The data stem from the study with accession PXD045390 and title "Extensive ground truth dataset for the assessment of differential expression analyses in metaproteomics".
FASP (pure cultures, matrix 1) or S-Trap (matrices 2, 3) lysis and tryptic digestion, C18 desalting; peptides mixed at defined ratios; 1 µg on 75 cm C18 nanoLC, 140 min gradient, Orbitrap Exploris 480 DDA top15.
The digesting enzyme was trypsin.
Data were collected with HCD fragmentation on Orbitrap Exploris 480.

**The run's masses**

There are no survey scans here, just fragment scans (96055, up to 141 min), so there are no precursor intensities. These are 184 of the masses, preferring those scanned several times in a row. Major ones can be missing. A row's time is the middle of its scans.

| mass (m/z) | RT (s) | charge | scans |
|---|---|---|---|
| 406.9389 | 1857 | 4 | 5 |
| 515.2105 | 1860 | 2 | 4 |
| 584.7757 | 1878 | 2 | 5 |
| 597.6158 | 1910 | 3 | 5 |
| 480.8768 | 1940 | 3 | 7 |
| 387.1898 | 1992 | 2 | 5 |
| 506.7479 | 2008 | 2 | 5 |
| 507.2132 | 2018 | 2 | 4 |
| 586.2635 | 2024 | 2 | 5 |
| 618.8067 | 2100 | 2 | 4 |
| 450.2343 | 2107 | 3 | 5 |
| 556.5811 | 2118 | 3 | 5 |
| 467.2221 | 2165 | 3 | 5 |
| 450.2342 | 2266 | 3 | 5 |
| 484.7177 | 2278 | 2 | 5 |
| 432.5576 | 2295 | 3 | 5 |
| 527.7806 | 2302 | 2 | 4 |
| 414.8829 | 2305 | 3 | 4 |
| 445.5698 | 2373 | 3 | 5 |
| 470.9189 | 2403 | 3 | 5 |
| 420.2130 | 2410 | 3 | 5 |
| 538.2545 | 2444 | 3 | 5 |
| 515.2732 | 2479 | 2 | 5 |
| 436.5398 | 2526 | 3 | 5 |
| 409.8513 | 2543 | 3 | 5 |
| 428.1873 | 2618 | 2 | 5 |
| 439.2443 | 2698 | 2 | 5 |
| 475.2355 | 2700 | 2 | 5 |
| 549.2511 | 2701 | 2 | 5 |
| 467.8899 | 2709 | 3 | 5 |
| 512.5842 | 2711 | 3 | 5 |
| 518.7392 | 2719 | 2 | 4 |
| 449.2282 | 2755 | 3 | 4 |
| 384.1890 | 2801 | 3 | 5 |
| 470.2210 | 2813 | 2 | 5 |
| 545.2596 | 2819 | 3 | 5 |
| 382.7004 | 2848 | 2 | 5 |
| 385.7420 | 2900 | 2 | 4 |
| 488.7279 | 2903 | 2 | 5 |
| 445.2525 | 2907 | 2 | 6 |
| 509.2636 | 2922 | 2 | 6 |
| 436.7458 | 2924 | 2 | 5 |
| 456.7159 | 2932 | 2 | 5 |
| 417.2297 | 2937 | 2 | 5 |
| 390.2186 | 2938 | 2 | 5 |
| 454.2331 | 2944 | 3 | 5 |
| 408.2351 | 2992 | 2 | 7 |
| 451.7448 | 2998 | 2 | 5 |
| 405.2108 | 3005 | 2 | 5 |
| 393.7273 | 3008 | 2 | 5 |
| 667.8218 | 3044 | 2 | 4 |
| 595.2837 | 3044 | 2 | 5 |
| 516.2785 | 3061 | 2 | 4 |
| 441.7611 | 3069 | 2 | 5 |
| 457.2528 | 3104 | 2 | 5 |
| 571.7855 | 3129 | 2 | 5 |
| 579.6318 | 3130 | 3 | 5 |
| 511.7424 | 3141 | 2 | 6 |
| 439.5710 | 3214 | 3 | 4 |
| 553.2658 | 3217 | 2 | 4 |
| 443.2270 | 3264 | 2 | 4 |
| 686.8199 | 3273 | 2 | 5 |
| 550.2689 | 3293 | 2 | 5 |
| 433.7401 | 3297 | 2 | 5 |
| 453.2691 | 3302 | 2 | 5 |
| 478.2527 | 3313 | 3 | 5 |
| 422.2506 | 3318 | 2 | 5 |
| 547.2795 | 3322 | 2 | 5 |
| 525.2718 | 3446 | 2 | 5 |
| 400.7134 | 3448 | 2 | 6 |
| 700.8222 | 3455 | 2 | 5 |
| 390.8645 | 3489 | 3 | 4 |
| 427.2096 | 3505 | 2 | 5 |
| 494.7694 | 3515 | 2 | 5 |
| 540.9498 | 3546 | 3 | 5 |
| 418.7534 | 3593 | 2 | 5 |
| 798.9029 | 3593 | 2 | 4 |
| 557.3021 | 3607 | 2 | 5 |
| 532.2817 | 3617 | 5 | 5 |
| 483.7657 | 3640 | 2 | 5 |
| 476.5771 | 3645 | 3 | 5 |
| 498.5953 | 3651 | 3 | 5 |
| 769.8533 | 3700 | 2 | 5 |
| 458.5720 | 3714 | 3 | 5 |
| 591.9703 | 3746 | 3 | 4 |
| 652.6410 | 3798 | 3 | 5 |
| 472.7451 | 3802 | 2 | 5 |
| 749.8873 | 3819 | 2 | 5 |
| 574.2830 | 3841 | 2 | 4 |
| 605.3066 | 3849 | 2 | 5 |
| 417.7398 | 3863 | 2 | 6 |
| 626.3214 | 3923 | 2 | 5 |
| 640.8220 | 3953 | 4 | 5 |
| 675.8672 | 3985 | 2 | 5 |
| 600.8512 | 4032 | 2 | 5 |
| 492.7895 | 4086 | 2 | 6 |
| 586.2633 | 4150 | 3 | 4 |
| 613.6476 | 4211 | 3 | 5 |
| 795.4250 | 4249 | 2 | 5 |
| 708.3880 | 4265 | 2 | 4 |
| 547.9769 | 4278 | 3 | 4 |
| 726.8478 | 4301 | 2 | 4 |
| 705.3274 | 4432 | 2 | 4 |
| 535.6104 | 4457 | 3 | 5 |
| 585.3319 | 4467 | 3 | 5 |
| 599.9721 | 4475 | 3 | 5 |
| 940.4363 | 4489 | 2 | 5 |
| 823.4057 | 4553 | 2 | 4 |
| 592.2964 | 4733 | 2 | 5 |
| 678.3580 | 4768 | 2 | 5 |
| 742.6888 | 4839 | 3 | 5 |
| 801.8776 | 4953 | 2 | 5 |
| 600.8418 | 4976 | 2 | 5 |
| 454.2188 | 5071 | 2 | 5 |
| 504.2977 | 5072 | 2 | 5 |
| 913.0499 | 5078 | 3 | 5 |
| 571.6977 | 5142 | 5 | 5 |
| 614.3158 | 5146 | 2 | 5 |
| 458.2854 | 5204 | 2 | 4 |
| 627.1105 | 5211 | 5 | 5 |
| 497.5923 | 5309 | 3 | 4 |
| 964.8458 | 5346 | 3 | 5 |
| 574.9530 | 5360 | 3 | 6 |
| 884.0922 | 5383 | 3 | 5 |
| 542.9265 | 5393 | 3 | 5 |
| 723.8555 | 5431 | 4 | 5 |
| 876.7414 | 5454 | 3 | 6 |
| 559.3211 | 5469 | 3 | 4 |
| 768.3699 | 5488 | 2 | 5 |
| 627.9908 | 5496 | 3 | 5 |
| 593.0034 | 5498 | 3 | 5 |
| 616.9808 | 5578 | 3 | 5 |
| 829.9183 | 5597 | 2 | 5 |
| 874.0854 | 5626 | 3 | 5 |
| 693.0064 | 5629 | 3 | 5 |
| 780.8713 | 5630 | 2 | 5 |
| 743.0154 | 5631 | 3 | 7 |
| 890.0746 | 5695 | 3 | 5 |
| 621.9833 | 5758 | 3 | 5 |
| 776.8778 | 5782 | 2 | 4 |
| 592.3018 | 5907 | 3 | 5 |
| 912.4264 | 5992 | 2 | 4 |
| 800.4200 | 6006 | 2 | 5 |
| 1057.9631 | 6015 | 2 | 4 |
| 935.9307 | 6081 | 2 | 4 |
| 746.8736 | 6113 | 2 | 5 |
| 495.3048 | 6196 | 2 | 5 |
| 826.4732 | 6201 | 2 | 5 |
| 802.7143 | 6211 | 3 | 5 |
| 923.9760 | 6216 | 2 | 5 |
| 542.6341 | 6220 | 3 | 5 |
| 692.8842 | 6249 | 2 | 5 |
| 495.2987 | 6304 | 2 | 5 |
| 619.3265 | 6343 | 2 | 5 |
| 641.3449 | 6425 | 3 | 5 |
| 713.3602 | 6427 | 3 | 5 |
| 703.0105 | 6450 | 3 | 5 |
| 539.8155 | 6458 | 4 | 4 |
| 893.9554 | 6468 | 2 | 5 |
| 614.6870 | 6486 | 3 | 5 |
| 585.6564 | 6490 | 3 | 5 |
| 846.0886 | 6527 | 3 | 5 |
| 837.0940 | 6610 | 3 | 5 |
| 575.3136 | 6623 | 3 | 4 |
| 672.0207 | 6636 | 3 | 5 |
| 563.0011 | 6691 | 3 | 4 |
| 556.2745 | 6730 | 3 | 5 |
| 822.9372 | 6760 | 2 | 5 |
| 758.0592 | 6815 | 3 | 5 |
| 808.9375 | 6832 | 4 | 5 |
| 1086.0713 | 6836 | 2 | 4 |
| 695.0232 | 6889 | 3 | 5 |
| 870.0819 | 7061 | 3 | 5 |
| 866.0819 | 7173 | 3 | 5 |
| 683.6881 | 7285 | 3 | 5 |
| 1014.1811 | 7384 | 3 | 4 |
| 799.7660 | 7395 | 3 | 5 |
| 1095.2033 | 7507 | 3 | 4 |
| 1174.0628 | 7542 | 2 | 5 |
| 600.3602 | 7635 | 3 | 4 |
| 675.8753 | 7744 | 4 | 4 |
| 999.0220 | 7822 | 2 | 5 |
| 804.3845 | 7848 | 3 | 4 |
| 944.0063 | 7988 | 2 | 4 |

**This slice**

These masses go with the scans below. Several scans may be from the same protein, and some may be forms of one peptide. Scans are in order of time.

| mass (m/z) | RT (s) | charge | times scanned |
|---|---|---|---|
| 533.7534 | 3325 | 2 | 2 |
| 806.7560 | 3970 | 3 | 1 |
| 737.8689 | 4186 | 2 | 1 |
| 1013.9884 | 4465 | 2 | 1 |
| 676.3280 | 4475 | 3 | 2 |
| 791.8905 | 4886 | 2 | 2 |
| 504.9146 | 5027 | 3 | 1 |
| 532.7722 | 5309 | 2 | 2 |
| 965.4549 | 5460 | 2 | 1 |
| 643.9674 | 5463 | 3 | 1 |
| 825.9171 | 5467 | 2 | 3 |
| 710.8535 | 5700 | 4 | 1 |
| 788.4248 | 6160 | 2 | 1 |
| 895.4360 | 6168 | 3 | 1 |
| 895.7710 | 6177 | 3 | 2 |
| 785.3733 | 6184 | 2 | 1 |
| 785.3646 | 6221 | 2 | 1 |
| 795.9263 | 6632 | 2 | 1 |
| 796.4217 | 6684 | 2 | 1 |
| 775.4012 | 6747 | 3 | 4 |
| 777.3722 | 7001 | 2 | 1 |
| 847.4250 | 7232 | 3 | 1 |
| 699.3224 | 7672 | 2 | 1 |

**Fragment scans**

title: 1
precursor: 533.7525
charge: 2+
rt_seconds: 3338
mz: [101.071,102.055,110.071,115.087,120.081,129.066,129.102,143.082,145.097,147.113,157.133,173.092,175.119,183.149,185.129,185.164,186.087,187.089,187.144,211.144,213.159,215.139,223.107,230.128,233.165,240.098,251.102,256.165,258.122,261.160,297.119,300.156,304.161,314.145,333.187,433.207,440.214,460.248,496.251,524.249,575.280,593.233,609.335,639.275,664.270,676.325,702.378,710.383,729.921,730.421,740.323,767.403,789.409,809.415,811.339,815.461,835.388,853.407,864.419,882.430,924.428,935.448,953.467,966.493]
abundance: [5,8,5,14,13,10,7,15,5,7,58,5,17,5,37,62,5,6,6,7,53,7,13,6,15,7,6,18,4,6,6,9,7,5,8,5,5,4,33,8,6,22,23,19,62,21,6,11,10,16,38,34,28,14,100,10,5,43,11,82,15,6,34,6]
Assigned peaks: 102.055 -> immonium E, 115.087 -> a2, 120.081 -> immonium F, 143.082 -> b2, 175.119 -> y1, 256.165 -> b3, 297.119 -> y4^2, 304.161 -> y2, 433.207 -> y3, 593.233 -> y4, 664.270 -> y5, 811.339 -> y6, 924.428 -> y7
First choice: AAIFAC[+57.0215]EER
How sure: 99%
Close rivals: none
Protein: Methionine synthase (metH, A0A8G2IUG0, Rhizobium leguminosarum)
Likely interfering peptide: LADGTIYTGR (2+, m/z 533.78): 185.129 -> b2, 300.156 -> b3, 333.187 -> y3, 496.251 -> y4, 609.335 -> y5, 710.383 -> y6, 767.403 -> y7, 882.430 -> y8, 953.467 -> y9

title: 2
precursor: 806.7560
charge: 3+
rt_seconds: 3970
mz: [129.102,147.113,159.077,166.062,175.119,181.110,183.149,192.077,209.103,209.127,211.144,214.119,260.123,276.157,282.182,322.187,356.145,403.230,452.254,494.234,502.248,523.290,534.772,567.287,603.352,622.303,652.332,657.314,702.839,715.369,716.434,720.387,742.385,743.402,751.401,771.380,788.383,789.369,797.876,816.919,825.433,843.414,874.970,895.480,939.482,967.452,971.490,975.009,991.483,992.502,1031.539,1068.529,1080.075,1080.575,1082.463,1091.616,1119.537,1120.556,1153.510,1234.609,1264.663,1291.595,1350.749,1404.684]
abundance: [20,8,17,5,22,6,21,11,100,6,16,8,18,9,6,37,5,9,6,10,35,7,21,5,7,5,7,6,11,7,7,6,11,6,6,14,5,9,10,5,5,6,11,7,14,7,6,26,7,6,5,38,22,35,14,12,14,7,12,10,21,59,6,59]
Assigned peaks: 129.102 -> y1-18, 147.113 -> y1, 159.077 -> b2, 214.119 -> internal GGV, 260.123 -> b3, 276.157 -> y2, 282.182 -> internal PLA, 356.145 -> internal PEE, 452.254 -> b5-18, 502.248 -> y4, 523.290 -> b6-18, 534.772 -> y10^2, 567.287 -> internal PQQGGV, 652.332 -> b7-18, 715.369 -> y7, 720.387 -> y20^3, 751.401 -> b8-18, 816.919 -> y15-17^2, 825.433 -> y15^2, 843.414 -> y8, 874.970 -> y16^2, 939.482 -> y17^2, 971.490 -> y9, 975.009 -> y18^2, 1031.539 -> y19^2, 1068.529 -> y10, 1080.075 -> y20^2, 1080.575 -> y20^2+i, 1234.609 -> b12-17, 1264.663 -> y12, 1350.749 -> b13
First choice: TGTPLAEVQEKPVPQQGGVPEEK
How sure: 99%
Close rivals: none
Protein: Quinate/shikimate dehydrogenase (quiA, Q1MCK8, Rhizobium johnstonii)
Likely interfering peptide: AHIGDQC[+57.0215]DITVLDR (2+, m/z 806.89): 175.119 -> y1, 209.103 -> b2, 322.187 -> b3, 403.230 -> y3, 603.352 -> y5, 716.434 -> y6, 1291.595 -> y11, 1404.684 -> y12

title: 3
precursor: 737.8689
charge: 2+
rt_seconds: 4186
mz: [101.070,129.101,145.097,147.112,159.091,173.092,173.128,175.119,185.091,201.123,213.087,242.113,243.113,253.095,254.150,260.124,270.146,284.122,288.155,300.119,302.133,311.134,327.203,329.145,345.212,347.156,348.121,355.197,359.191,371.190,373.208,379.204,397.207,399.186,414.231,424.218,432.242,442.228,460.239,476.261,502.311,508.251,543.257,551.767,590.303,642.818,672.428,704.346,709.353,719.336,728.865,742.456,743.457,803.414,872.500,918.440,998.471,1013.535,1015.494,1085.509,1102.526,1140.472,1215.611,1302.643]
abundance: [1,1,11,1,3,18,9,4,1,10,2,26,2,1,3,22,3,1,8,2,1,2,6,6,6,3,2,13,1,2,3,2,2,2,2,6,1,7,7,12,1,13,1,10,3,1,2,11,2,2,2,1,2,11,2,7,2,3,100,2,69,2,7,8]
Assigned peaks: 145.097 -> a2, 173.092 -> b2, 173.128 -> internal SI-28, 175.119 -> y1, 185.091 -> internal SP, 201.123 -> internal SI, 213.087 -> internal PD, 242.113 -> b3-18, 260.124 -> b3, 270.146 -> internal SIS-18, 288.155 -> internal SIS, 300.119 -> internal SPD, 329.145 -> internal DVN, 345.212 -> a4, 355.197 -> b4-18, 359.191 -> internal ASIS, 373.208 -> b4, 379.204 -> y3, 399.186 -> internal SPDV, 432.242 -> a5, 442.228 -> b5-18, 460.239 -> b5, 476.261 -> y4, 508.251 -> y9^2, 543.257 -> y10-17^2, 551.767 -> y10^2, 590.303 -> y5, 642.818 -> y12-18^2, 704.346 -> y6, 728.865 -> prec-18^2, 803.414 -> y7, 918.440 -> y8, 998.471 -> y9-17, 1015.494 -> y9, 1085.509 -> y10-17, 1102.526 -> y10, 1215.611 -> y11, 1302.643 -> y12
First choice: TASISPDVNNPGFR
How sure: 99%
Close rivals: none
Protein: Methionine synthase (metH, A0A8G2IUG0, Rhizobium leguminosarum)

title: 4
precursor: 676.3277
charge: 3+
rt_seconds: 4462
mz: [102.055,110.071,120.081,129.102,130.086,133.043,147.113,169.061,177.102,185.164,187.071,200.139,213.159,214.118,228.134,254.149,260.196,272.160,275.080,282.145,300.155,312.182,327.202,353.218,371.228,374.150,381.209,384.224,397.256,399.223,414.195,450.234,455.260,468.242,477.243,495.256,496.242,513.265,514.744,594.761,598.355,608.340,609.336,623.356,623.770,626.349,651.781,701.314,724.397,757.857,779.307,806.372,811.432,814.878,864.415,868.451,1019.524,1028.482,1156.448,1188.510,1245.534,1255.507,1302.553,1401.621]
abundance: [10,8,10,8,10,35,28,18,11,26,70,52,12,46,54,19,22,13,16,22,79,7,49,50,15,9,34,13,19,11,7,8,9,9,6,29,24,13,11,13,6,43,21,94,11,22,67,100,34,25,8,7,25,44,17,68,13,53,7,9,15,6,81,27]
Assigned peaks: 102.055 -> a1, 110.071 -> immonium H, 129.102 -> y1-18, 130.086 -> y1-17, 133.043 -> immonium C(cam), 147.113 -> y1, 169.061 -> b2-18, 185.164 -> internal LV-28, 187.071 -> b2, 200.139 -> internal NI-28, 213.159 -> internal LV, 214.118 -> internal VN, 228.134 -> internal NI, 260.196 -> y2, 272.160 -> a3, 275.080 -> internal GGC[+57.0215], 282.145 -> b3-18, 300.155 -> b3, 312.182 -> y5^2, 327.202 -> internal LVN, 371.228 -> a4, 374.150 -> internal VGGC[+57.0215], 381.209 -> b4-18, 384.224 -> internal GLVN, 397.256 -> y3, 399.223 -> b4, 477.243 -> internal PEHI, 495.256 -> b5-18, 496.242 -> b5-17, 513.265 -> b5, 514.744 -> y9^2, 594.761 -> y10^2, 598.355 -> a6, 608.340 -> b6-18, 623.356 -> y5, 626.349 -> b6, 651.781 -> y12^2, 701.314 -> y13^2, 724.397 -> y6, 757.857 -> y14^2, 806.372 -> y15-17^2, 811.432 -> y7, 814.878 -> y15^2, 864.415 -> y16^2, 868.451 -> y8, 1028.482 -> y9, 1188.510 -> y10, 1245.534 -> y11, 1302.553 -> y12, 1401.621 -> y13
First choice: EGLVNIVGGC[+57.0215]C[+57.0215]GSTPEHIK
How sure: 99%
Close rivals: none
Protein: Methionine synthase (metH, A0A8G2IUG0, Rhizobium leguminosarum)

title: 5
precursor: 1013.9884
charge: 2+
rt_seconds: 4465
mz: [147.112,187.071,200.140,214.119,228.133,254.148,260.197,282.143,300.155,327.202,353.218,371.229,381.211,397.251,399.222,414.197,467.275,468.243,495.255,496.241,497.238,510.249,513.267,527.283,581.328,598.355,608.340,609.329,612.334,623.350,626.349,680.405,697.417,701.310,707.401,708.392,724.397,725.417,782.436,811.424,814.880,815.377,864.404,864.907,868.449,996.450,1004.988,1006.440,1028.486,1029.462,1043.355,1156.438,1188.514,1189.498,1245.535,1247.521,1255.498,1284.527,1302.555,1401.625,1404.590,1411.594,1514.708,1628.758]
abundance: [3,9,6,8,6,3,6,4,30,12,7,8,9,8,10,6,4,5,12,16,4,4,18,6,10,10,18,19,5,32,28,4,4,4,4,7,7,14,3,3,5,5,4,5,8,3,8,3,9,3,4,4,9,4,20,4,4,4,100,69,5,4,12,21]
Same neutral mass as scan 4, in a different charge state and at about the same time. Shared peaks include scan 4's y9, y10, y11, y12, y13, y13^2, y15^2 and y16^2.
Assigned peaks: 147.112 -> y1, 187.071 -> b2, 200.140 -> internal NI-28, 214.119 -> internal VN, 228.133 -> internal NI, 260.197 -> y2, 282.143 -> b3-18, 300.155 -> b3, 327.202 -> internal LVN, 371.229 -> a4, 381.211 -> b4-18, 397.251 -> y3, 399.222 -> b4, 495.255 -> b5-18, 496.241 -> b5-17, 513.267 -> b5, 598.355 -> a6, 608.340 -> b6-18, 609.329 -> b6-17, 623.350 -> y5, 626.349 -> b6, 701.310 -> y13^2, 707.401 -> b7-18, 708.392 -> b7-17, 724.397 -> y6, 725.417 -> b7, 782.436 -> b8, 811.424 -> y7, 814.880 -> y15^2, 815.377 -> y15^2+i, 864.404 -> y16^2, 864.907 -> y16^2+i, 868.449 -> y8, 1004.988 -> prec-18^2, 1028.486 -> y9, 1188.514 -> y10, 1245.535 -> y11, 1284.527 -> y12-18, 1302.555 -> y12, 1401.625 -> y13, 1514.708 -> y14, 1628.758 -> y15
First choice: EGLVNIVGGC[+57.0215]C[+57.0215]GSTPEHIK
How sure: 99%
Close rivals: none
Protein: Methionine synthase (metH, A0A8G2IUG0, Rhizobium leguminosarum)

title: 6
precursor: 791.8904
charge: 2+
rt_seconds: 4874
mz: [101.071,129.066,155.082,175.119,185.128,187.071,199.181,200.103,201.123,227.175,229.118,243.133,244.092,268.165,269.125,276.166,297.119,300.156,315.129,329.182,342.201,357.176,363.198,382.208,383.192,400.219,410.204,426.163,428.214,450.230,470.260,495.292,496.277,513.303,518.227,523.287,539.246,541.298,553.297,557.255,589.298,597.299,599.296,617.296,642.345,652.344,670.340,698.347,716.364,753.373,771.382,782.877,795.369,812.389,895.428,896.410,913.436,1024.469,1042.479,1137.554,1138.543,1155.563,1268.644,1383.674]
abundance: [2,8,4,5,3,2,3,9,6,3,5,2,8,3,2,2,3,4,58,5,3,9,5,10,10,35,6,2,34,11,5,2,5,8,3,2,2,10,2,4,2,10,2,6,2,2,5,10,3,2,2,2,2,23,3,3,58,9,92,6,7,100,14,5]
Assigned peaks: 101.071 -> a2, 129.066 -> b2, 175.119 -> y1, 187.071 -> internal AD, 199.181 -> internal IL-28, 200.103 -> b3, 201.123 -> internal DI-28, 227.175 -> internal IL, 229.118 -> internal DI, 243.133 -> internal LE, 244.092 -> internal GAD, 276.166 -> y2, 297.119 -> b4-18, 300.156 -> internal ADI, 315.129 -> b4, 342.201 -> internal DIL, 357.176 -> internal GADI, 363.198 -> y3, 400.219 -> a5, 410.204 -> b5-18, 428.214 -> b5, 450.230 -> y4, 513.303 -> a6, 523.287 -> b6-18, 541.298 -> b6, 597.299 -> y5, 642.345 -> a7, 670.340 -> b7, 698.347 -> y6, 753.373 -> b8-18, 771.382 -> b8, 782.877 -> prec-18^2, 795.369 -> y7-17, 812.389 -> y7, 895.428 -> y8-18, 896.410 -> y8-17, 913.436 -> y8, 1024.469 -> y9-18, 1042.479 -> y9, 1137.554 -> y10-18, 1138.543 -> y10-17, 1155.563 -> y10, 1268.644 -> y11, 1383.674 -> y12
First choice: AGADILETNTFSSTR
How sure: 99%
Close rivals: none
Protein: Methionine synthase (metH, A0A8G2IUG0, Rhizobium leguminosarum)

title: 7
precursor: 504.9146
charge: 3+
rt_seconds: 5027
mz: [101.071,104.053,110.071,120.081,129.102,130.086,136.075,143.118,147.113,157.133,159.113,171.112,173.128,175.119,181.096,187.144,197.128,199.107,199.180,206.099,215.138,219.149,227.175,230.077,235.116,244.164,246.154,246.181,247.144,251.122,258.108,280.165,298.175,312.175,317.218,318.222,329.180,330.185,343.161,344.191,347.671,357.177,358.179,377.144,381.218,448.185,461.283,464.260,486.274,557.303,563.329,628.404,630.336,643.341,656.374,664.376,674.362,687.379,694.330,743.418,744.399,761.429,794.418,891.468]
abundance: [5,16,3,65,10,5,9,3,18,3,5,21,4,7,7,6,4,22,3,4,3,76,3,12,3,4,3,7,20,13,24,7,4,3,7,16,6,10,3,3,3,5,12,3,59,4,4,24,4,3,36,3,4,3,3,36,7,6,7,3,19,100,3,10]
Assigned peaks: 104.053 -> immonium M, 120.081 -> immonium F, 175.119 -> y1, 251.122 -> a2, 344.191 -> y6^2, 461.283 -> y4, 687.379 -> y6, 744.399 -> y7, 891.468 -> y8
First choice: MFDNLFGPETGKR with an M+1 precursor
How sure: 50%
Close rivals: none
Protein: Methionine synthase (metH, A0A8G2IUG0, Rhizobium leguminosarum), if the peptide is right

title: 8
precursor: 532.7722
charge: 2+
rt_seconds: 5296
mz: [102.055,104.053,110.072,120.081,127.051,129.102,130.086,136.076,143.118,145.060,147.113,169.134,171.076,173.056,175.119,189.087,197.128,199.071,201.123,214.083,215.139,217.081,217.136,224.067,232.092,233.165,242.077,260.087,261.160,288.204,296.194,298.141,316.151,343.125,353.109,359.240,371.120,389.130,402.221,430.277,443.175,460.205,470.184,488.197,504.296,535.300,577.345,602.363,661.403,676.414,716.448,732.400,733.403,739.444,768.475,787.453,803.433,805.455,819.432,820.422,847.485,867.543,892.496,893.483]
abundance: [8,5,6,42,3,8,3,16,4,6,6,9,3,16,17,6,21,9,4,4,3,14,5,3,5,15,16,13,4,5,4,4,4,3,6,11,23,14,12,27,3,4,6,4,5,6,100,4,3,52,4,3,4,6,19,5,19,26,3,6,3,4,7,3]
Assigned peaks: 102.055 -> immonium E, 120.081 -> immonium F, 145.060 -> a2, 173.056 -> b2, 175.119 -> y1, 189.087 -> internal SE-28, 199.071 -> internal SE-18, 217.081 -> internal SE, 232.092 -> a3, 242.077 -> b3-18, 260.087 -> b3, 288.204 -> y2, 298.141 -> internal SEV-18, 316.151 -> internal SEV, 359.240 -> y3, 371.120 -> b4-18, 389.130 -> b4, 430.277 -> y4, 460.205 -> a5, 470.184 -> b5-18, 488.197 -> b5, 577.345 -> y5, 676.414 -> y6, 787.453 -> y7-18, 805.455 -> y7, 892.496 -> y8
First choice: DGSEVFAALR
How sure: 99%
Close rivals: none
Protein: Methionine synthase (metH, A0A8G2IUG0, Rhizobium leguminosarum)

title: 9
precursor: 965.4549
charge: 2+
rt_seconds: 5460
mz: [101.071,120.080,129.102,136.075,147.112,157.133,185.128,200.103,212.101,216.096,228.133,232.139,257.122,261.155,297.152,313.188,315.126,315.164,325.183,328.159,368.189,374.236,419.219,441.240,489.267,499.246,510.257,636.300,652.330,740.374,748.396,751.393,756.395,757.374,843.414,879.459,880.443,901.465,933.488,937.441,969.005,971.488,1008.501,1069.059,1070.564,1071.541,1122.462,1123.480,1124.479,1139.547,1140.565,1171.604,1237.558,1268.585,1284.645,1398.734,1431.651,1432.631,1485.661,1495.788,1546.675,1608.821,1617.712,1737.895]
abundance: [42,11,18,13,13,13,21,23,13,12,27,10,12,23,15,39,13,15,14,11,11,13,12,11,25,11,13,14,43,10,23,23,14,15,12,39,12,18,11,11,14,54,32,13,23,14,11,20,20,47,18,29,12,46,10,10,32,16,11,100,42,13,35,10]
Assigned peaks: 101.071 -> immonium Q, 129.102 -> y1-18, 136.075 -> immonium Y, 147.112 -> y1, 157.133 -> a2, 185.128 -> b2, 261.155 -> y2, 313.188 -> b3, 374.236 -> y3, 489.267 -> y4, 499.246 -> b5, 652.330 -> y5, 751.393 -> y6, 879.459 -> y8, 1008.501 -> y9, 1139.547 -> y10, 1268.585 -> y11, 1431.651 -> y12, 1546.675 -> y13, 1617.712 -> y14
First choice: IAQADYEMEGAVYDLNK
How sure: 90%
Close rivals: none
Protein: Methionine synthase (metH, A0A8G2IUG0, Rhizobium leguminosarum)
Likely interfering peptide: INSASANVTVAGAGALPNLTVGASHTVSGQK (3+, m/z 964.85): 228.133 -> b2, 315.164 -> b3, 756.395 -> y7, 971.488 -> y10, 1070.564 -> y11, 1171.604 -> y12, 1398.734 -> y14, 1495.788 -> y15

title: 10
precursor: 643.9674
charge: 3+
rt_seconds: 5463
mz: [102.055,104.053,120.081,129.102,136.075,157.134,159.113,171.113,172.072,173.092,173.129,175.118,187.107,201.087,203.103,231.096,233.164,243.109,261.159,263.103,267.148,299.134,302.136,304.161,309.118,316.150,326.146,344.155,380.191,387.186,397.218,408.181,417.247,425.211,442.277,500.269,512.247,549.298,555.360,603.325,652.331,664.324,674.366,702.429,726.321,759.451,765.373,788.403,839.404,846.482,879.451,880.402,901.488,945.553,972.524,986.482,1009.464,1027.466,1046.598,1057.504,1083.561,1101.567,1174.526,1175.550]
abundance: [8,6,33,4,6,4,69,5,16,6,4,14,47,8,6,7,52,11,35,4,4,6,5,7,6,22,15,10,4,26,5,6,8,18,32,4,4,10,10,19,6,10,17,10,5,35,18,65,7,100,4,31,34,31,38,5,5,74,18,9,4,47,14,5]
The same neutral mass as scan 9, in a different charge state and at about the same time. The peaks in common include that scan's y2, y5 and y8.
Assigned peaks: 102.055 -> immonium E, 104.053 -> immonium M, 129.102 -> y1-18, 136.075 -> immonium Y, 157.134 -> a2, 261.159 -> y2, 652.331 -> y5, 879.451 -> y8
First choice: IAQADYEMEGAVYDLNK
How sure: 60%
Close rivals: none
Protein: Methionine synthase (metH, A0A8G2IUG0, Rhizobium leguminosarum), if the peptide is right
Likely interfering peptide: SVEAINAWIER (2+, m/z 644.34): 175.118 -> y1, 187.107 -> b2, 304.161 -> y2, 316.150 -> b3, 387.186 -> b4, 417.247 -> y3, 500.269 -> b5, 603.325 -> y4, 674.366 -> y5, 788.403 -> y6, 901.488 -> y7, 972.524 -> y8, 1101.567 -> y9

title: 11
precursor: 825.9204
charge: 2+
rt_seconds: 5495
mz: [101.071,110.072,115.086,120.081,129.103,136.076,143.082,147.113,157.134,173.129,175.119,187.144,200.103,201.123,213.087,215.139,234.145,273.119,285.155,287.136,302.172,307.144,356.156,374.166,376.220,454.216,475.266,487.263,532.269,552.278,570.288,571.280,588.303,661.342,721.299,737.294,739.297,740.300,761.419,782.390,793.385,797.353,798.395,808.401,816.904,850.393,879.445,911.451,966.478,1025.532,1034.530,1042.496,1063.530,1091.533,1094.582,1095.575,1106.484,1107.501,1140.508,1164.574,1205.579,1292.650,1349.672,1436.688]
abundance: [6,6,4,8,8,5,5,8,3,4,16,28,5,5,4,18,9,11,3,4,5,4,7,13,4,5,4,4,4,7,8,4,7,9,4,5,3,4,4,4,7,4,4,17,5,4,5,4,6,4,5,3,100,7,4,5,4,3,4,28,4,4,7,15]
Assigned peaks: 101.071 -> immonium Q, 120.081 -> immonium F, 173.129 -> internal LS-28, 175.119 -> y1, 187.144 -> a2, 201.123 -> internal LS, 215.139 -> b2, 273.119 -> internal SGQ, 287.136 -> internal GQT, 302.172 -> b3, 374.166 -> internal SGQT, 475.266 -> y4, 532.269 -> y9^2, 570.288 -> b6-18, 571.280 -> b6-17, 588.303 -> b6, 661.342 -> y5, 808.401 -> y6, 816.904 -> prec-18^2, 879.445 -> y7, 966.478 -> y8, 1063.530 -> y9, 1164.574 -> y10, 1292.650 -> y11, 1349.672 -> y12, 1436.688 -> y13
First choice: TLSGQTPSAFWNSVR
How sure: 90%
Close rivals: none
Protein: Methionine synthase (metH, A0A8G2IUG0, Rhizobium leguminosarum)

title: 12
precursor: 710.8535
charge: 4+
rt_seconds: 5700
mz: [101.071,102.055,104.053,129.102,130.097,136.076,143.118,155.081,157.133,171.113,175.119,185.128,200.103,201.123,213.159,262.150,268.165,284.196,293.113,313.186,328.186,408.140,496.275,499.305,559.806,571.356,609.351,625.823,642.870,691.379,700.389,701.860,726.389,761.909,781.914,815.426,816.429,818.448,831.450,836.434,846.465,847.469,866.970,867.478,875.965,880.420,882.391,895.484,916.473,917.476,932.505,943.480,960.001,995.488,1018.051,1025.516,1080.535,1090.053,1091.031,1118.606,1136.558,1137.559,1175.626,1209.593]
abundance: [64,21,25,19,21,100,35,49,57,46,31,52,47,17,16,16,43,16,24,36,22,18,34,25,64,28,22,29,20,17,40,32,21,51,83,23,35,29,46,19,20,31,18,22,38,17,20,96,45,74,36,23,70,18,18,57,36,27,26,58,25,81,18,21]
Assigned peaks: 101.071 -> immonium Q, 102.055 -> immonium E, 104.053 -> immonium M, 136.076 -> immonium Y, 157.133 -> a2, 175.119 -> y1, 185.128 -> b2, 313.186 -> b3, 408.140 -> internal DYE, 642.870 -> y11^2, 691.379 -> y12-18^2, 700.389 -> y12^2, 781.914 -> y13^2, 831.450 -> y14^2, 866.970 -> y15^2, 867.478 -> y15^2+i, 895.484 -> y16^2, 960.001 -> y17^2, 1025.516 -> y18^2, 1090.053 -> y19^2
First choice: IAQADYEMEGAVYDLNKEGAEIVRR
How sure: 99%
Close rivals: none
Protein: Methionine synthase (metH, A0A8G2IUG0, Rhizobium leguminosarum)

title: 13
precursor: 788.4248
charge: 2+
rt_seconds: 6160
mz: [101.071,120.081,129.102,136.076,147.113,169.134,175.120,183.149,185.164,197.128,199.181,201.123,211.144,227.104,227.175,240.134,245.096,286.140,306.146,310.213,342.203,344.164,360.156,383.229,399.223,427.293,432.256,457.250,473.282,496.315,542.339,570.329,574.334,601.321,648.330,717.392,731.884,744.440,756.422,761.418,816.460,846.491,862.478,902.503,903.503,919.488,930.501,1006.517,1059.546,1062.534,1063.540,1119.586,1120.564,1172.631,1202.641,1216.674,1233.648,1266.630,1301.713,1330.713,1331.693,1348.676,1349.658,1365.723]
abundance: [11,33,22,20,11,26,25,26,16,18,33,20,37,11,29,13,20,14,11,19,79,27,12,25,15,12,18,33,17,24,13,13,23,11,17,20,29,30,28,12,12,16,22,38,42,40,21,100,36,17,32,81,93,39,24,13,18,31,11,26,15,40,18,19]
Assigned peaks: 175.120 -> y1, 183.149 -> a2, 211.144 -> b2, 310.213 -> b3, 344.164 -> internal PVM[+15.9949], 432.256 -> y4, 457.250 -> b4, 542.339 -> a5, 570.329 -> b5, 648.330 -> y6, 731.884 -> y14^2, 756.422 -> prec-64^2, 761.418 -> y7, 862.478 -> y8, 919.488 -> y9, 1006.517 -> y10, 1119.586 -> y11, 1202.641 -> y12-64, 1266.630 -> y12, 1301.713 -> y13-64, 1348.676 -> y13-17, 1365.723 -> y13
First choice: LPVM[+15.9949]ISGTITDLSGR
How sure: 99%
Close rivals: none
Protein: Methionine synthase (metH, A0A8G2IUG0, Rhizobium leguminosarum)
Likely interfering peptide: LLDLGC[+57.0215]GTGLTGGALR (2+, m/z 787.42): 227.175 -> b2, 342.203 -> b3, 473.282 -> y5, 574.334 -> y6, 744.440 -> y8, 902.503 -> y10, 1062.534 -> y11

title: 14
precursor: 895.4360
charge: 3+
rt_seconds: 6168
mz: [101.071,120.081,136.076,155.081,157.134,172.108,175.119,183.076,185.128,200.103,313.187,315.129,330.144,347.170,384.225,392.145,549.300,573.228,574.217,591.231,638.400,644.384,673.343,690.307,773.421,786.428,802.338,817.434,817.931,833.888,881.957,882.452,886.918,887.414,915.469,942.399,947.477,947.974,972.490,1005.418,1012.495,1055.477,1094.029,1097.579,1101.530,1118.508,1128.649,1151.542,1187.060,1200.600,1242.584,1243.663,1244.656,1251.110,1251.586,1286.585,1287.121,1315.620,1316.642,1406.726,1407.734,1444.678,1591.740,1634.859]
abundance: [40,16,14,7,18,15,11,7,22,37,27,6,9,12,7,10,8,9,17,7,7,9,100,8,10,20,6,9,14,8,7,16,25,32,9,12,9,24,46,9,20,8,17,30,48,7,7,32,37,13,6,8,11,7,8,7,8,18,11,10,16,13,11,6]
Compared with scan 12, this peptide measures about 156.10 Da lighter. The peaks in common include that scan's b2, b3 and y1. Shifted by that mass, divided by the ion's charge: scan 12's y16^2 to 817.434 (y15^2 here), y17^2 to 881.957 (y16^2 here), y18^2 to 947.477 (y17^2 here).
Assigned peaks: 101.071 -> immonium Q, 136.076 -> immonium Y, 157.134 -> a2, 175.119 -> y1, 185.128 -> b2, 313.187 -> b3, 384.225 -> b4, 644.384 -> y6, 773.421 -> y7, 817.434 -> y15^2, 817.931 -> y15^2+i, 881.957 -> y16^2, 947.477 -> y17^2, 1128.649 -> y10, 1243.663 -> y11, 1244.656 -> y11+i, 1406.726 -> y12, 1407.734 -> y12+i
First choice: IAQADYEMEGAVYDLNKEGAEIVR
How sure: 99%
Close rivals: none
Protein: Methionine synthase (metH, A0A8G2IUG0, Rhizobium leguminosarum)
Likely interfering peptide: QAFEDVEGEIPWNTR (2+, m/z 895.92): 200.103 -> b2, 347.170 -> b3, 673.343 -> y5, 690.307 -> b6, 786.428 -> y6, 915.469 -> y7, 972.490 -> y8, 1005.418 -> b9, 1101.530 -> y9, 1118.508 -> b10, 1200.600 -> y10, 1444.678 -> y12, 1591.740 -> y13

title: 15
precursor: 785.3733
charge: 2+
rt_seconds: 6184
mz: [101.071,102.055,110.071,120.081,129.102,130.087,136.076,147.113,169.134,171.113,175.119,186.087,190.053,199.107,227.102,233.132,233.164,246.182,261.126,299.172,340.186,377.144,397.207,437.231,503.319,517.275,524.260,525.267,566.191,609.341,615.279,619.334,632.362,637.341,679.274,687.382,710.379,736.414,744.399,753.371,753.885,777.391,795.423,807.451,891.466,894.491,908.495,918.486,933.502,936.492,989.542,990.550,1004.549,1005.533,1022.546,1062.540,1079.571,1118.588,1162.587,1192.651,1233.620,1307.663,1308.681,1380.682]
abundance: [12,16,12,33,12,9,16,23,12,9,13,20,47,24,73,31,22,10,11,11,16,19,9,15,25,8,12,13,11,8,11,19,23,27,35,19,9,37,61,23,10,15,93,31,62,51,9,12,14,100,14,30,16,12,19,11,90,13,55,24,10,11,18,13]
Assigned peaks: 102.055 -> immonium E, 120.081 -> immonium F, 175.119 -> y1, 190.053 -> b1, 377.144 -> internal FDN, 437.231 -> y8-18^2, 566.191 -> b4, 615.279 -> b5-64, 679.274 -> b5, 687.382 -> y6, 744.399 -> y7, 753.371 -> prec-64^2, 891.466 -> y8, 1004.549 -> y9, 1118.588 -> y10, 1233.620 -> y11, 1380.682 -> y12
First choice: [+42.0106]-M[+15.9949]FDNLFGPETGKR
How sure: 99%
Close rivals: none
Protein: Methionine synthase (metH, A0A8G2IUG0, Rhizobium leguminosarum)
Likely interfering peptide: WIHSIVAEPEIGQVYEGTVVK (3+, m/z 785.41): 147.113 -> y1, 246.182 -> y2, 503.319 -> y5, 524.260 -> b4, 632.362 -> y6, 637.341 -> b5, 736.414 -> b6, 795.423 -> y7, 807.451 -> b7, 894.491 -> y8, 936.492 -> b8, 1022.546 -> y9, 1079.571 -> y10, 1162.587 -> b10, 1192.651 -> y11

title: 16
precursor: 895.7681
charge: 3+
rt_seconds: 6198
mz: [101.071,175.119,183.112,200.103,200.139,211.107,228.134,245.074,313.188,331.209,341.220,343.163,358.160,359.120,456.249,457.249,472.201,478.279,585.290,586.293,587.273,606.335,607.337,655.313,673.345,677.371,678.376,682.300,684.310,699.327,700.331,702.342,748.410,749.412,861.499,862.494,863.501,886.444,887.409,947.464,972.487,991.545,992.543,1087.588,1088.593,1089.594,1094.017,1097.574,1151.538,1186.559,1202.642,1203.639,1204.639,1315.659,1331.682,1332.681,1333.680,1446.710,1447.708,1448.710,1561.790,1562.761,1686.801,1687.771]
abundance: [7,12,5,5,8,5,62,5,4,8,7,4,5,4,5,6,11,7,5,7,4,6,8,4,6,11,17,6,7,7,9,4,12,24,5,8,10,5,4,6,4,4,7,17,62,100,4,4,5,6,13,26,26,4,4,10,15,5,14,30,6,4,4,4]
Assigned peaks: -
First choice: unassigned

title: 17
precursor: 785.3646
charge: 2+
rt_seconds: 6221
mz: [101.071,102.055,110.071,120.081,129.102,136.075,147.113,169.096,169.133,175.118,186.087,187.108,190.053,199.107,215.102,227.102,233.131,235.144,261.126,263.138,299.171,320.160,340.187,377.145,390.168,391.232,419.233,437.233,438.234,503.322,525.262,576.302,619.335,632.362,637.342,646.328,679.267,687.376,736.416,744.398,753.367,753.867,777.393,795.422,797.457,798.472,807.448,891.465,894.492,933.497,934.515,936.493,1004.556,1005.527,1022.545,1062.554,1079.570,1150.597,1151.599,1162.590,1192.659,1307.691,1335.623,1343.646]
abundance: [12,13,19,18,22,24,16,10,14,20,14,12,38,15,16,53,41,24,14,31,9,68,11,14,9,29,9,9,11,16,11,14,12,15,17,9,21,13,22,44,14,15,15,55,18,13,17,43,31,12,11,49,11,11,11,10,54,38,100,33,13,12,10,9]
Same precursor as scan 15. Recurring here: that scan's b1, y1, y6, y7, y8 and y9.
Assigned peaks: 102.055 -> immonium E, 120.081 -> immonium F, 175.118 -> y1, 190.053 -> b1, 437.233 -> y8-18^2, 687.376 -> y6, 744.398 -> y7, 753.367 -> prec-64^2, 753.867 -> prec-64^2+i, 891.465 -> y8, 1004.556 -> y9
First choice: [+42.0106]-M[+15.9949]FDNLFGPETGKR
How sure: 90%
Close rivals: none
Protein: Methionine synthase (metH, A0A8G2IUG0, Rhizobium leguminosarum)
Likely interfering peptide: WIHSIVAEPEIGQVYEGTVVK (3+, m/z 785.41): 147.113 -> y1, 632.362 -> y6, 637.342 -> b5, 736.416 -> b6, 795.422 -> y7, 807.448 -> b7, 894.492 -> y8, 936.493 -> b8, 1022.545 -> y9, 1079.570 -> y10, 1162.590 -> b10, 1192.659 -> y11

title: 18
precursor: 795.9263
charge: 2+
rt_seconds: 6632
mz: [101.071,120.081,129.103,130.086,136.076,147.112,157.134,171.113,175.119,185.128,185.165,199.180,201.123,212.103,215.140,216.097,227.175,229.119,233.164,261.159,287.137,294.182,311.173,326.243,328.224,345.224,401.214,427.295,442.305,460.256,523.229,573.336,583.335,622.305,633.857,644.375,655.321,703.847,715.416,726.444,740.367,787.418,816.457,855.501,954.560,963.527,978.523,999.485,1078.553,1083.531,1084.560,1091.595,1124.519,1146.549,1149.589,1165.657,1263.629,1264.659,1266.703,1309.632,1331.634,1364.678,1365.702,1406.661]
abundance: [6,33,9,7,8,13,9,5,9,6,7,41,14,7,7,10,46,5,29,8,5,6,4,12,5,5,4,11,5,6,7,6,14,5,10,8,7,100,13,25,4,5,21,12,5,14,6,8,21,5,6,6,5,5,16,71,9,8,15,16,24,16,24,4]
Assigned peaks: 120.081 -> immonium F, 175.119 -> y1, 199.180 -> a2, 227.175 -> b2, 287.137 -> internal TNA, 328.224 -> b3, 345.224 -> y3, 460.256 -> y4, 573.336 -> y5, 644.375 -> y6, 715.416 -> y7, 787.418 -> prec-17^2, 816.457 -> y8, 963.527 -> y9, 1078.553 -> y10, 1149.589 -> y11, 1263.629 -> y12, 1364.678 -> y13
First choice: LITNADFTAALDVAR
How sure: 99%
Close rivals: none
Protein: Methionine synthase (metH, A0A8G2IUG0, Rhizobium leguminosarum)
Likely interfering peptide: LLVTPNVEPEVIIR (2+, m/z 796.48): 326.243 -> b3, 954.560 -> y8, 1165.657 -> y10, 1266.703 -> y11

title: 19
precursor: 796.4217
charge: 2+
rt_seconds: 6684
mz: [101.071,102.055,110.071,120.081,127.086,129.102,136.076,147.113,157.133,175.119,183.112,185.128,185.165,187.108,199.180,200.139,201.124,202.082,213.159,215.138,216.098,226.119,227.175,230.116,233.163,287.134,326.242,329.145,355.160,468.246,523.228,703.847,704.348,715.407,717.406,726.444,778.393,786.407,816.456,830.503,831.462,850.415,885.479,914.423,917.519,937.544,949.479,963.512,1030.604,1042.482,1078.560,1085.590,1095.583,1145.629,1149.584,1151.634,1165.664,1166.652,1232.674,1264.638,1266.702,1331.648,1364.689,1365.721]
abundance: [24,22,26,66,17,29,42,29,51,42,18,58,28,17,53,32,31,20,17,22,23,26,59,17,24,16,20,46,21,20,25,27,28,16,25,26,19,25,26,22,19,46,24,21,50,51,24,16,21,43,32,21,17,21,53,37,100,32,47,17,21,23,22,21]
Relative to scan 18, this peptide measures about 0.99 Da heavier. The peaks in common include that scan's b2, y1, y7, y8, y9, y10 and y11. Shifted by that mass: that scan's y12 to 1264.638.
Assigned peaks: 120.081 -> immonium F, 175.119 -> y1, 199.180 -> a2, 227.175 -> b2, 715.407 -> y7, 816.456 -> y8, 963.512 -> y9, 1078.560 -> y10, 1149.584 -> y11, 1264.638 -> y12
First choice: LITN[+0.9840]ADFTAALDVAR
How sure: 75%
Close rivals: LITNADFTAALDVAR with an M+1 precursor, 15%
The extra dalton could be deamidation or an isotope peak.
Protein: Methionine synthase (metH, A0A8G2IUG0, Rhizobium leguminosarum)

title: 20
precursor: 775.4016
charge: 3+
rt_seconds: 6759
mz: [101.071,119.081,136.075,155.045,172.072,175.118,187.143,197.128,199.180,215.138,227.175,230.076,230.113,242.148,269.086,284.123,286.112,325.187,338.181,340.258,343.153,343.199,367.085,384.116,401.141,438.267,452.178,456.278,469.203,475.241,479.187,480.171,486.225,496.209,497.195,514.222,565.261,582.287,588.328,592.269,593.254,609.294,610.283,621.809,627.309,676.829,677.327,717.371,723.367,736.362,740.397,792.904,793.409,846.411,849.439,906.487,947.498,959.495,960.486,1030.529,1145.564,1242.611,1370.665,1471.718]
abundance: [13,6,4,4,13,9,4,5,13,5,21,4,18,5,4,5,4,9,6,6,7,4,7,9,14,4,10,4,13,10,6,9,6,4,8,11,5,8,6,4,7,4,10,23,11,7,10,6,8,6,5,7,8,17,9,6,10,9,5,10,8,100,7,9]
Assigned peaks: 101.071 -> immonium Q, 136.075 -> immonium Y, 155.045 -> b2-17, 172.072 -> b2, 175.118 -> y1, 187.143 -> internal LT-28, 197.128 -> internal LT-18, 199.180 -> internal LL-28, 215.138 -> internal LT, 227.175 -> internal LL, 230.076 -> internal ND, 230.113 -> internal TQ, 269.086 -> b3-17, 284.123 -> internal PDA, 286.112 -> b3, 325.187 -> internal LTQ-18, 338.181 -> y2, 340.258 -> internal LLI, 343.199 -> internal LTQ, 384.116 -> b4-17, 401.141 -> b4, 456.278 -> internal ILTQ, 475.241 -> y3, 496.209 -> b5-18, 497.195 -> b5-17, 514.222 -> b5, 588.328 -> y4, 609.294 -> b6-18, 610.283 -> b6-17, 621.809 -> y10^2, 627.309 -> b6, 676.829 -> y11-18^2, 677.327 -> y11-17^2, 717.371 -> y5, 723.367 -> b7-17, 736.362 -> y12^2, 740.397 -> b7, 792.904 -> y13^2, 793.409 -> y13^2+i, 846.411 -> y6, 849.439 -> y14^2, 959.495 -> y7, 1030.529 -> y8, 1145.564 -> y9, 1242.611 -> y10, 1370.665 -> y11, 1471.718 -> y12
First choice: GNNDLLILTQPDAIEEIHYR
How sure: 99%
Close rivals: none
Protein: Methionine synthase (metH, A0A8G2IUG0, Rhizobium leguminosarum)

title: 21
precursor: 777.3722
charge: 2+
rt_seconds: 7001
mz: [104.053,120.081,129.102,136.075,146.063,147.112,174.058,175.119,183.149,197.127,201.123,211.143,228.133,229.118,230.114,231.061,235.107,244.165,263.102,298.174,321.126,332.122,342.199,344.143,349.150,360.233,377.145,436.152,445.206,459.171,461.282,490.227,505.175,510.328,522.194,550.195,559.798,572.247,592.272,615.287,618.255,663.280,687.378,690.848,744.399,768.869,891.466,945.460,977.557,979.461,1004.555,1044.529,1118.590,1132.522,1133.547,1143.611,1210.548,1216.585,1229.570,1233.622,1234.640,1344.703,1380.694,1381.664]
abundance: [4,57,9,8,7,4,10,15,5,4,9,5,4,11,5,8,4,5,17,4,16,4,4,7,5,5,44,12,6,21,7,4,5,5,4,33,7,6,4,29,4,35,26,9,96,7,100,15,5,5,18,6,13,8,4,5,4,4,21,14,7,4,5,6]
Compared with scan 17, the neutral mass is about 15.98 Da lighter. The peaks in common include that scan's y1, y6, y7, y8 and y9.
Assigned peaks: 104.053 -> immonium M, 120.081 -> immonium F, 146.063 -> a1, 174.058 -> b1, 175.119 -> y1, 228.133 -> internal NL, 235.107 -> internal FD-28, 263.102 -> internal FD, 321.126 -> b2, 360.233 -> y3, 377.145 -> internal FDN, 436.152 -> b3, 461.282 -> y4, 490.227 -> internal FDNL, 550.195 -> b4, 559.798 -> y10^2, 663.280 -> b5, 687.378 -> y6, 690.848 -> y12^2, 744.399 -> y7, 891.466 -> y8, 1004.555 -> y9, 1118.590 -> y10, 1216.585 -> y11-17, 1233.622 -> y11, 1380.694 -> y12
First choice: [+42.0106]-MFDNLFGPETGKR
How sure: 99%
Close rivals: none
Protein: Methionine synthase (metH, A0A8G2IUG0, Rhizobium leguminosarum)

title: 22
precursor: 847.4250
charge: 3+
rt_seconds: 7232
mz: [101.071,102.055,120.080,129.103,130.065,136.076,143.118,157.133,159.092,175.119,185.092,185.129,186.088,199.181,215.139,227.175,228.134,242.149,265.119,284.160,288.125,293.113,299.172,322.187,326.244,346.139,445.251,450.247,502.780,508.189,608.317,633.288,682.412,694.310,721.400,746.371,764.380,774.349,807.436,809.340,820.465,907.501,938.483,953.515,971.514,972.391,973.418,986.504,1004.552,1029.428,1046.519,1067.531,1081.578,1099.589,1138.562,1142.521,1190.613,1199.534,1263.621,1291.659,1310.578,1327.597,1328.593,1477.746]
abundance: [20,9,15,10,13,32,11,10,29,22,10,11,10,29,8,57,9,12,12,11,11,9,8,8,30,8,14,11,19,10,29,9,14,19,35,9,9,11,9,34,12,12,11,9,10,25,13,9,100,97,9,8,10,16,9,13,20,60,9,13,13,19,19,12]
Assigned peaks: 101.071 -> immonium Q, 102.055 -> immonium E, 120.080 -> immonium F, 136.076 -> immonium Y, 175.119 -> y1, 186.088 -> internal QG, 199.181 -> a2, 227.175 -> b2, 228.134 -> internal GLG, 242.149 -> internal QI, 299.172 -> internal IQG, 322.187 -> y2, 326.244 -> b3, 450.247 -> y3, 682.412 -> b7, 694.310 -> y5, 809.340 -> y6, 953.515 -> b10-18, 971.514 -> b10, 972.391 -> y7, 1029.428 -> y8, 1081.578 -> b11-18, 1099.589 -> b11, 1142.521 -> y9, 1199.534 -> y10, 1310.578 -> y11-17, 1327.597 -> y11, 1328.593 -> y11+i
First choice: ILVLDGAMGTQIQGLGYDEDQFR with an M+1 precursor
How sure: 99%
Close rivals: none
Protein: Methionine synthase (metH, A0A8G2IUG0, Rhizobium leguminosarum)

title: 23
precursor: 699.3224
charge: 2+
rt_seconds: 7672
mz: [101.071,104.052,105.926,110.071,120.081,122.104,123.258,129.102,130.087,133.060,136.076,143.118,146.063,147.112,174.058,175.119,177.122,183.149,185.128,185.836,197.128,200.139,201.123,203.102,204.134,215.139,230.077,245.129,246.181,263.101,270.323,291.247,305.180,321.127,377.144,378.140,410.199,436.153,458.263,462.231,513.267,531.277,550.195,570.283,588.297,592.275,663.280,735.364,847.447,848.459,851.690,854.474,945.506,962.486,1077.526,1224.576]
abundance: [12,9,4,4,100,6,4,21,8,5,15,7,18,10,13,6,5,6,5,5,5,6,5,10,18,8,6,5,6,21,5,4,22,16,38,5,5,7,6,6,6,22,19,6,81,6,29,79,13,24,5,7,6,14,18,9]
Relative to scan 21, this peptide measures about 156.10 Da lighter. The peaks in common include that scan's b1, b2, b3, b4 and b5. Shifted by that mass: scan 21's y3 to 204.134 (y2 here), y4 to 305.180 (y3 here), y6 to 531.277 (y5 here), y7 to 588.297 (y6 here), y8 to 735.364 (y7 here).
Assigned peaks: 104.052 -> immonium M, 120.081 -> immonium F, 129.102 -> y1-18, 130.087 -> y1-17, 146.063 -> a1, 147.112 -> y1, 174.058 -> b1, 204.134 -> y2, 230.077 -> internal DN, 263.101 -> internal FD, 305.180 -> y3, 321.127 -> b2, 377.144 -> internal FDN, 436.153 -> b3, 513.267 -> y5-18, 531.277 -> y5, 550.195 -> b4, 570.283 -> y6-18, 588.297 -> y6, 663.280 -> b5, 735.364 -> y7, 962.486 -> y9, 1077.526 -> y10, 1224.576 -> y11
First choice: [+42.0106]-MFDNLFGPETGK
How sure: 99%
Close rivals: none
Protein: Methionine synthase (metH, A0A8G2IUG0, Rhizobium leguminosarum)

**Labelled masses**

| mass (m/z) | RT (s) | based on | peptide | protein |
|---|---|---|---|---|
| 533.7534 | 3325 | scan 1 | AAIFAC[+57.0215]EER | metH |
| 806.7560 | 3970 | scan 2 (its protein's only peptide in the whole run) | TGTPLAEVQEKPVPQQGGVPEEK | quiA (rests on one peptide) |
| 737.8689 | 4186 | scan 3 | TASISPDVNNPGFR | metH |
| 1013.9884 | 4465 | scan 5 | EGLVNIVGGC[+57.0215]C[+57.0215]GSTPEHIK | metH |
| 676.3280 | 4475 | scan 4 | EGLVNIVGGC[+57.0215]C[+57.0215]GSTPEHIK | metH |
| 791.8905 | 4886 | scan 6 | AGADILETNTFSSTR | metH |
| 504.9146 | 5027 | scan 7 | MFDNLFGPETGKR with an M+1 precursor (uncertain) | metH, if the peptide is right |
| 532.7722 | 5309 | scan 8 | DGSEVFAALR | metH |
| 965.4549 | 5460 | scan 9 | IAQADYEMEGAVYDLNK | metH |
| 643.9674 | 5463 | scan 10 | IAQADYEMEGAVYDLNK (uncertain) | metH, if the peptide is right |
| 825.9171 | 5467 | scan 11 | TLSGQTPSAFWNSVR | metH |
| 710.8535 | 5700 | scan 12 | IAQADYEMEGAVYDLNKEGAEIVRR | metH |
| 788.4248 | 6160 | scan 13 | LPVM[+15.9949]ISGTITDLSGR | metH |
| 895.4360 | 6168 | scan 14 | IAQADYEMEGAVYDLNKEGAEIVR | metH |
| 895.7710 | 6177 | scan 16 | no label | - |
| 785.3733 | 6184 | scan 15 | [+42.0106]-M[+15.9949]FDNLFGPETGKR | metH |
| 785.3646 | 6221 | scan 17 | [+42.0106]-M[+15.9949]FDNLFGPETGKR | metH |
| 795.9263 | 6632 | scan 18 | LITNADFTAALDVAR | metH |
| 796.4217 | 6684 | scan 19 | LITN[+0.9840]ADFTAALDVAR (uncertain) | metH |
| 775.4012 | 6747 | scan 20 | GNNDLLILTQPDAIEEIHYR | metH |
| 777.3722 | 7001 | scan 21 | [+42.0106]-MFDNLFGPETGKR | metH |
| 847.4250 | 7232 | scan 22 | ILVLDGAMGTQIQGLGYDEDQFR with an M+1 precursor | metH |
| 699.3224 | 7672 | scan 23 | [+42.0106]-MFDNLFGPETGK | metH |

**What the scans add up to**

- Scans 1, 3, 4, 5, 6, 8, 9, 11, 12, 13, 14, 15, 17, 18, 19, 20, 21, 22 and 23: 15 peptides of Methionine synthase (metH, A0A8G2IUG0, Rhizobium leguminosarum). These scans cover residues 1-23, 30-52, 65-84, 88-127, 152-165, 204-212, 220-249, 314-332 and 387-401 of its 1257 residues. Scans 7 and 10 may belong here too.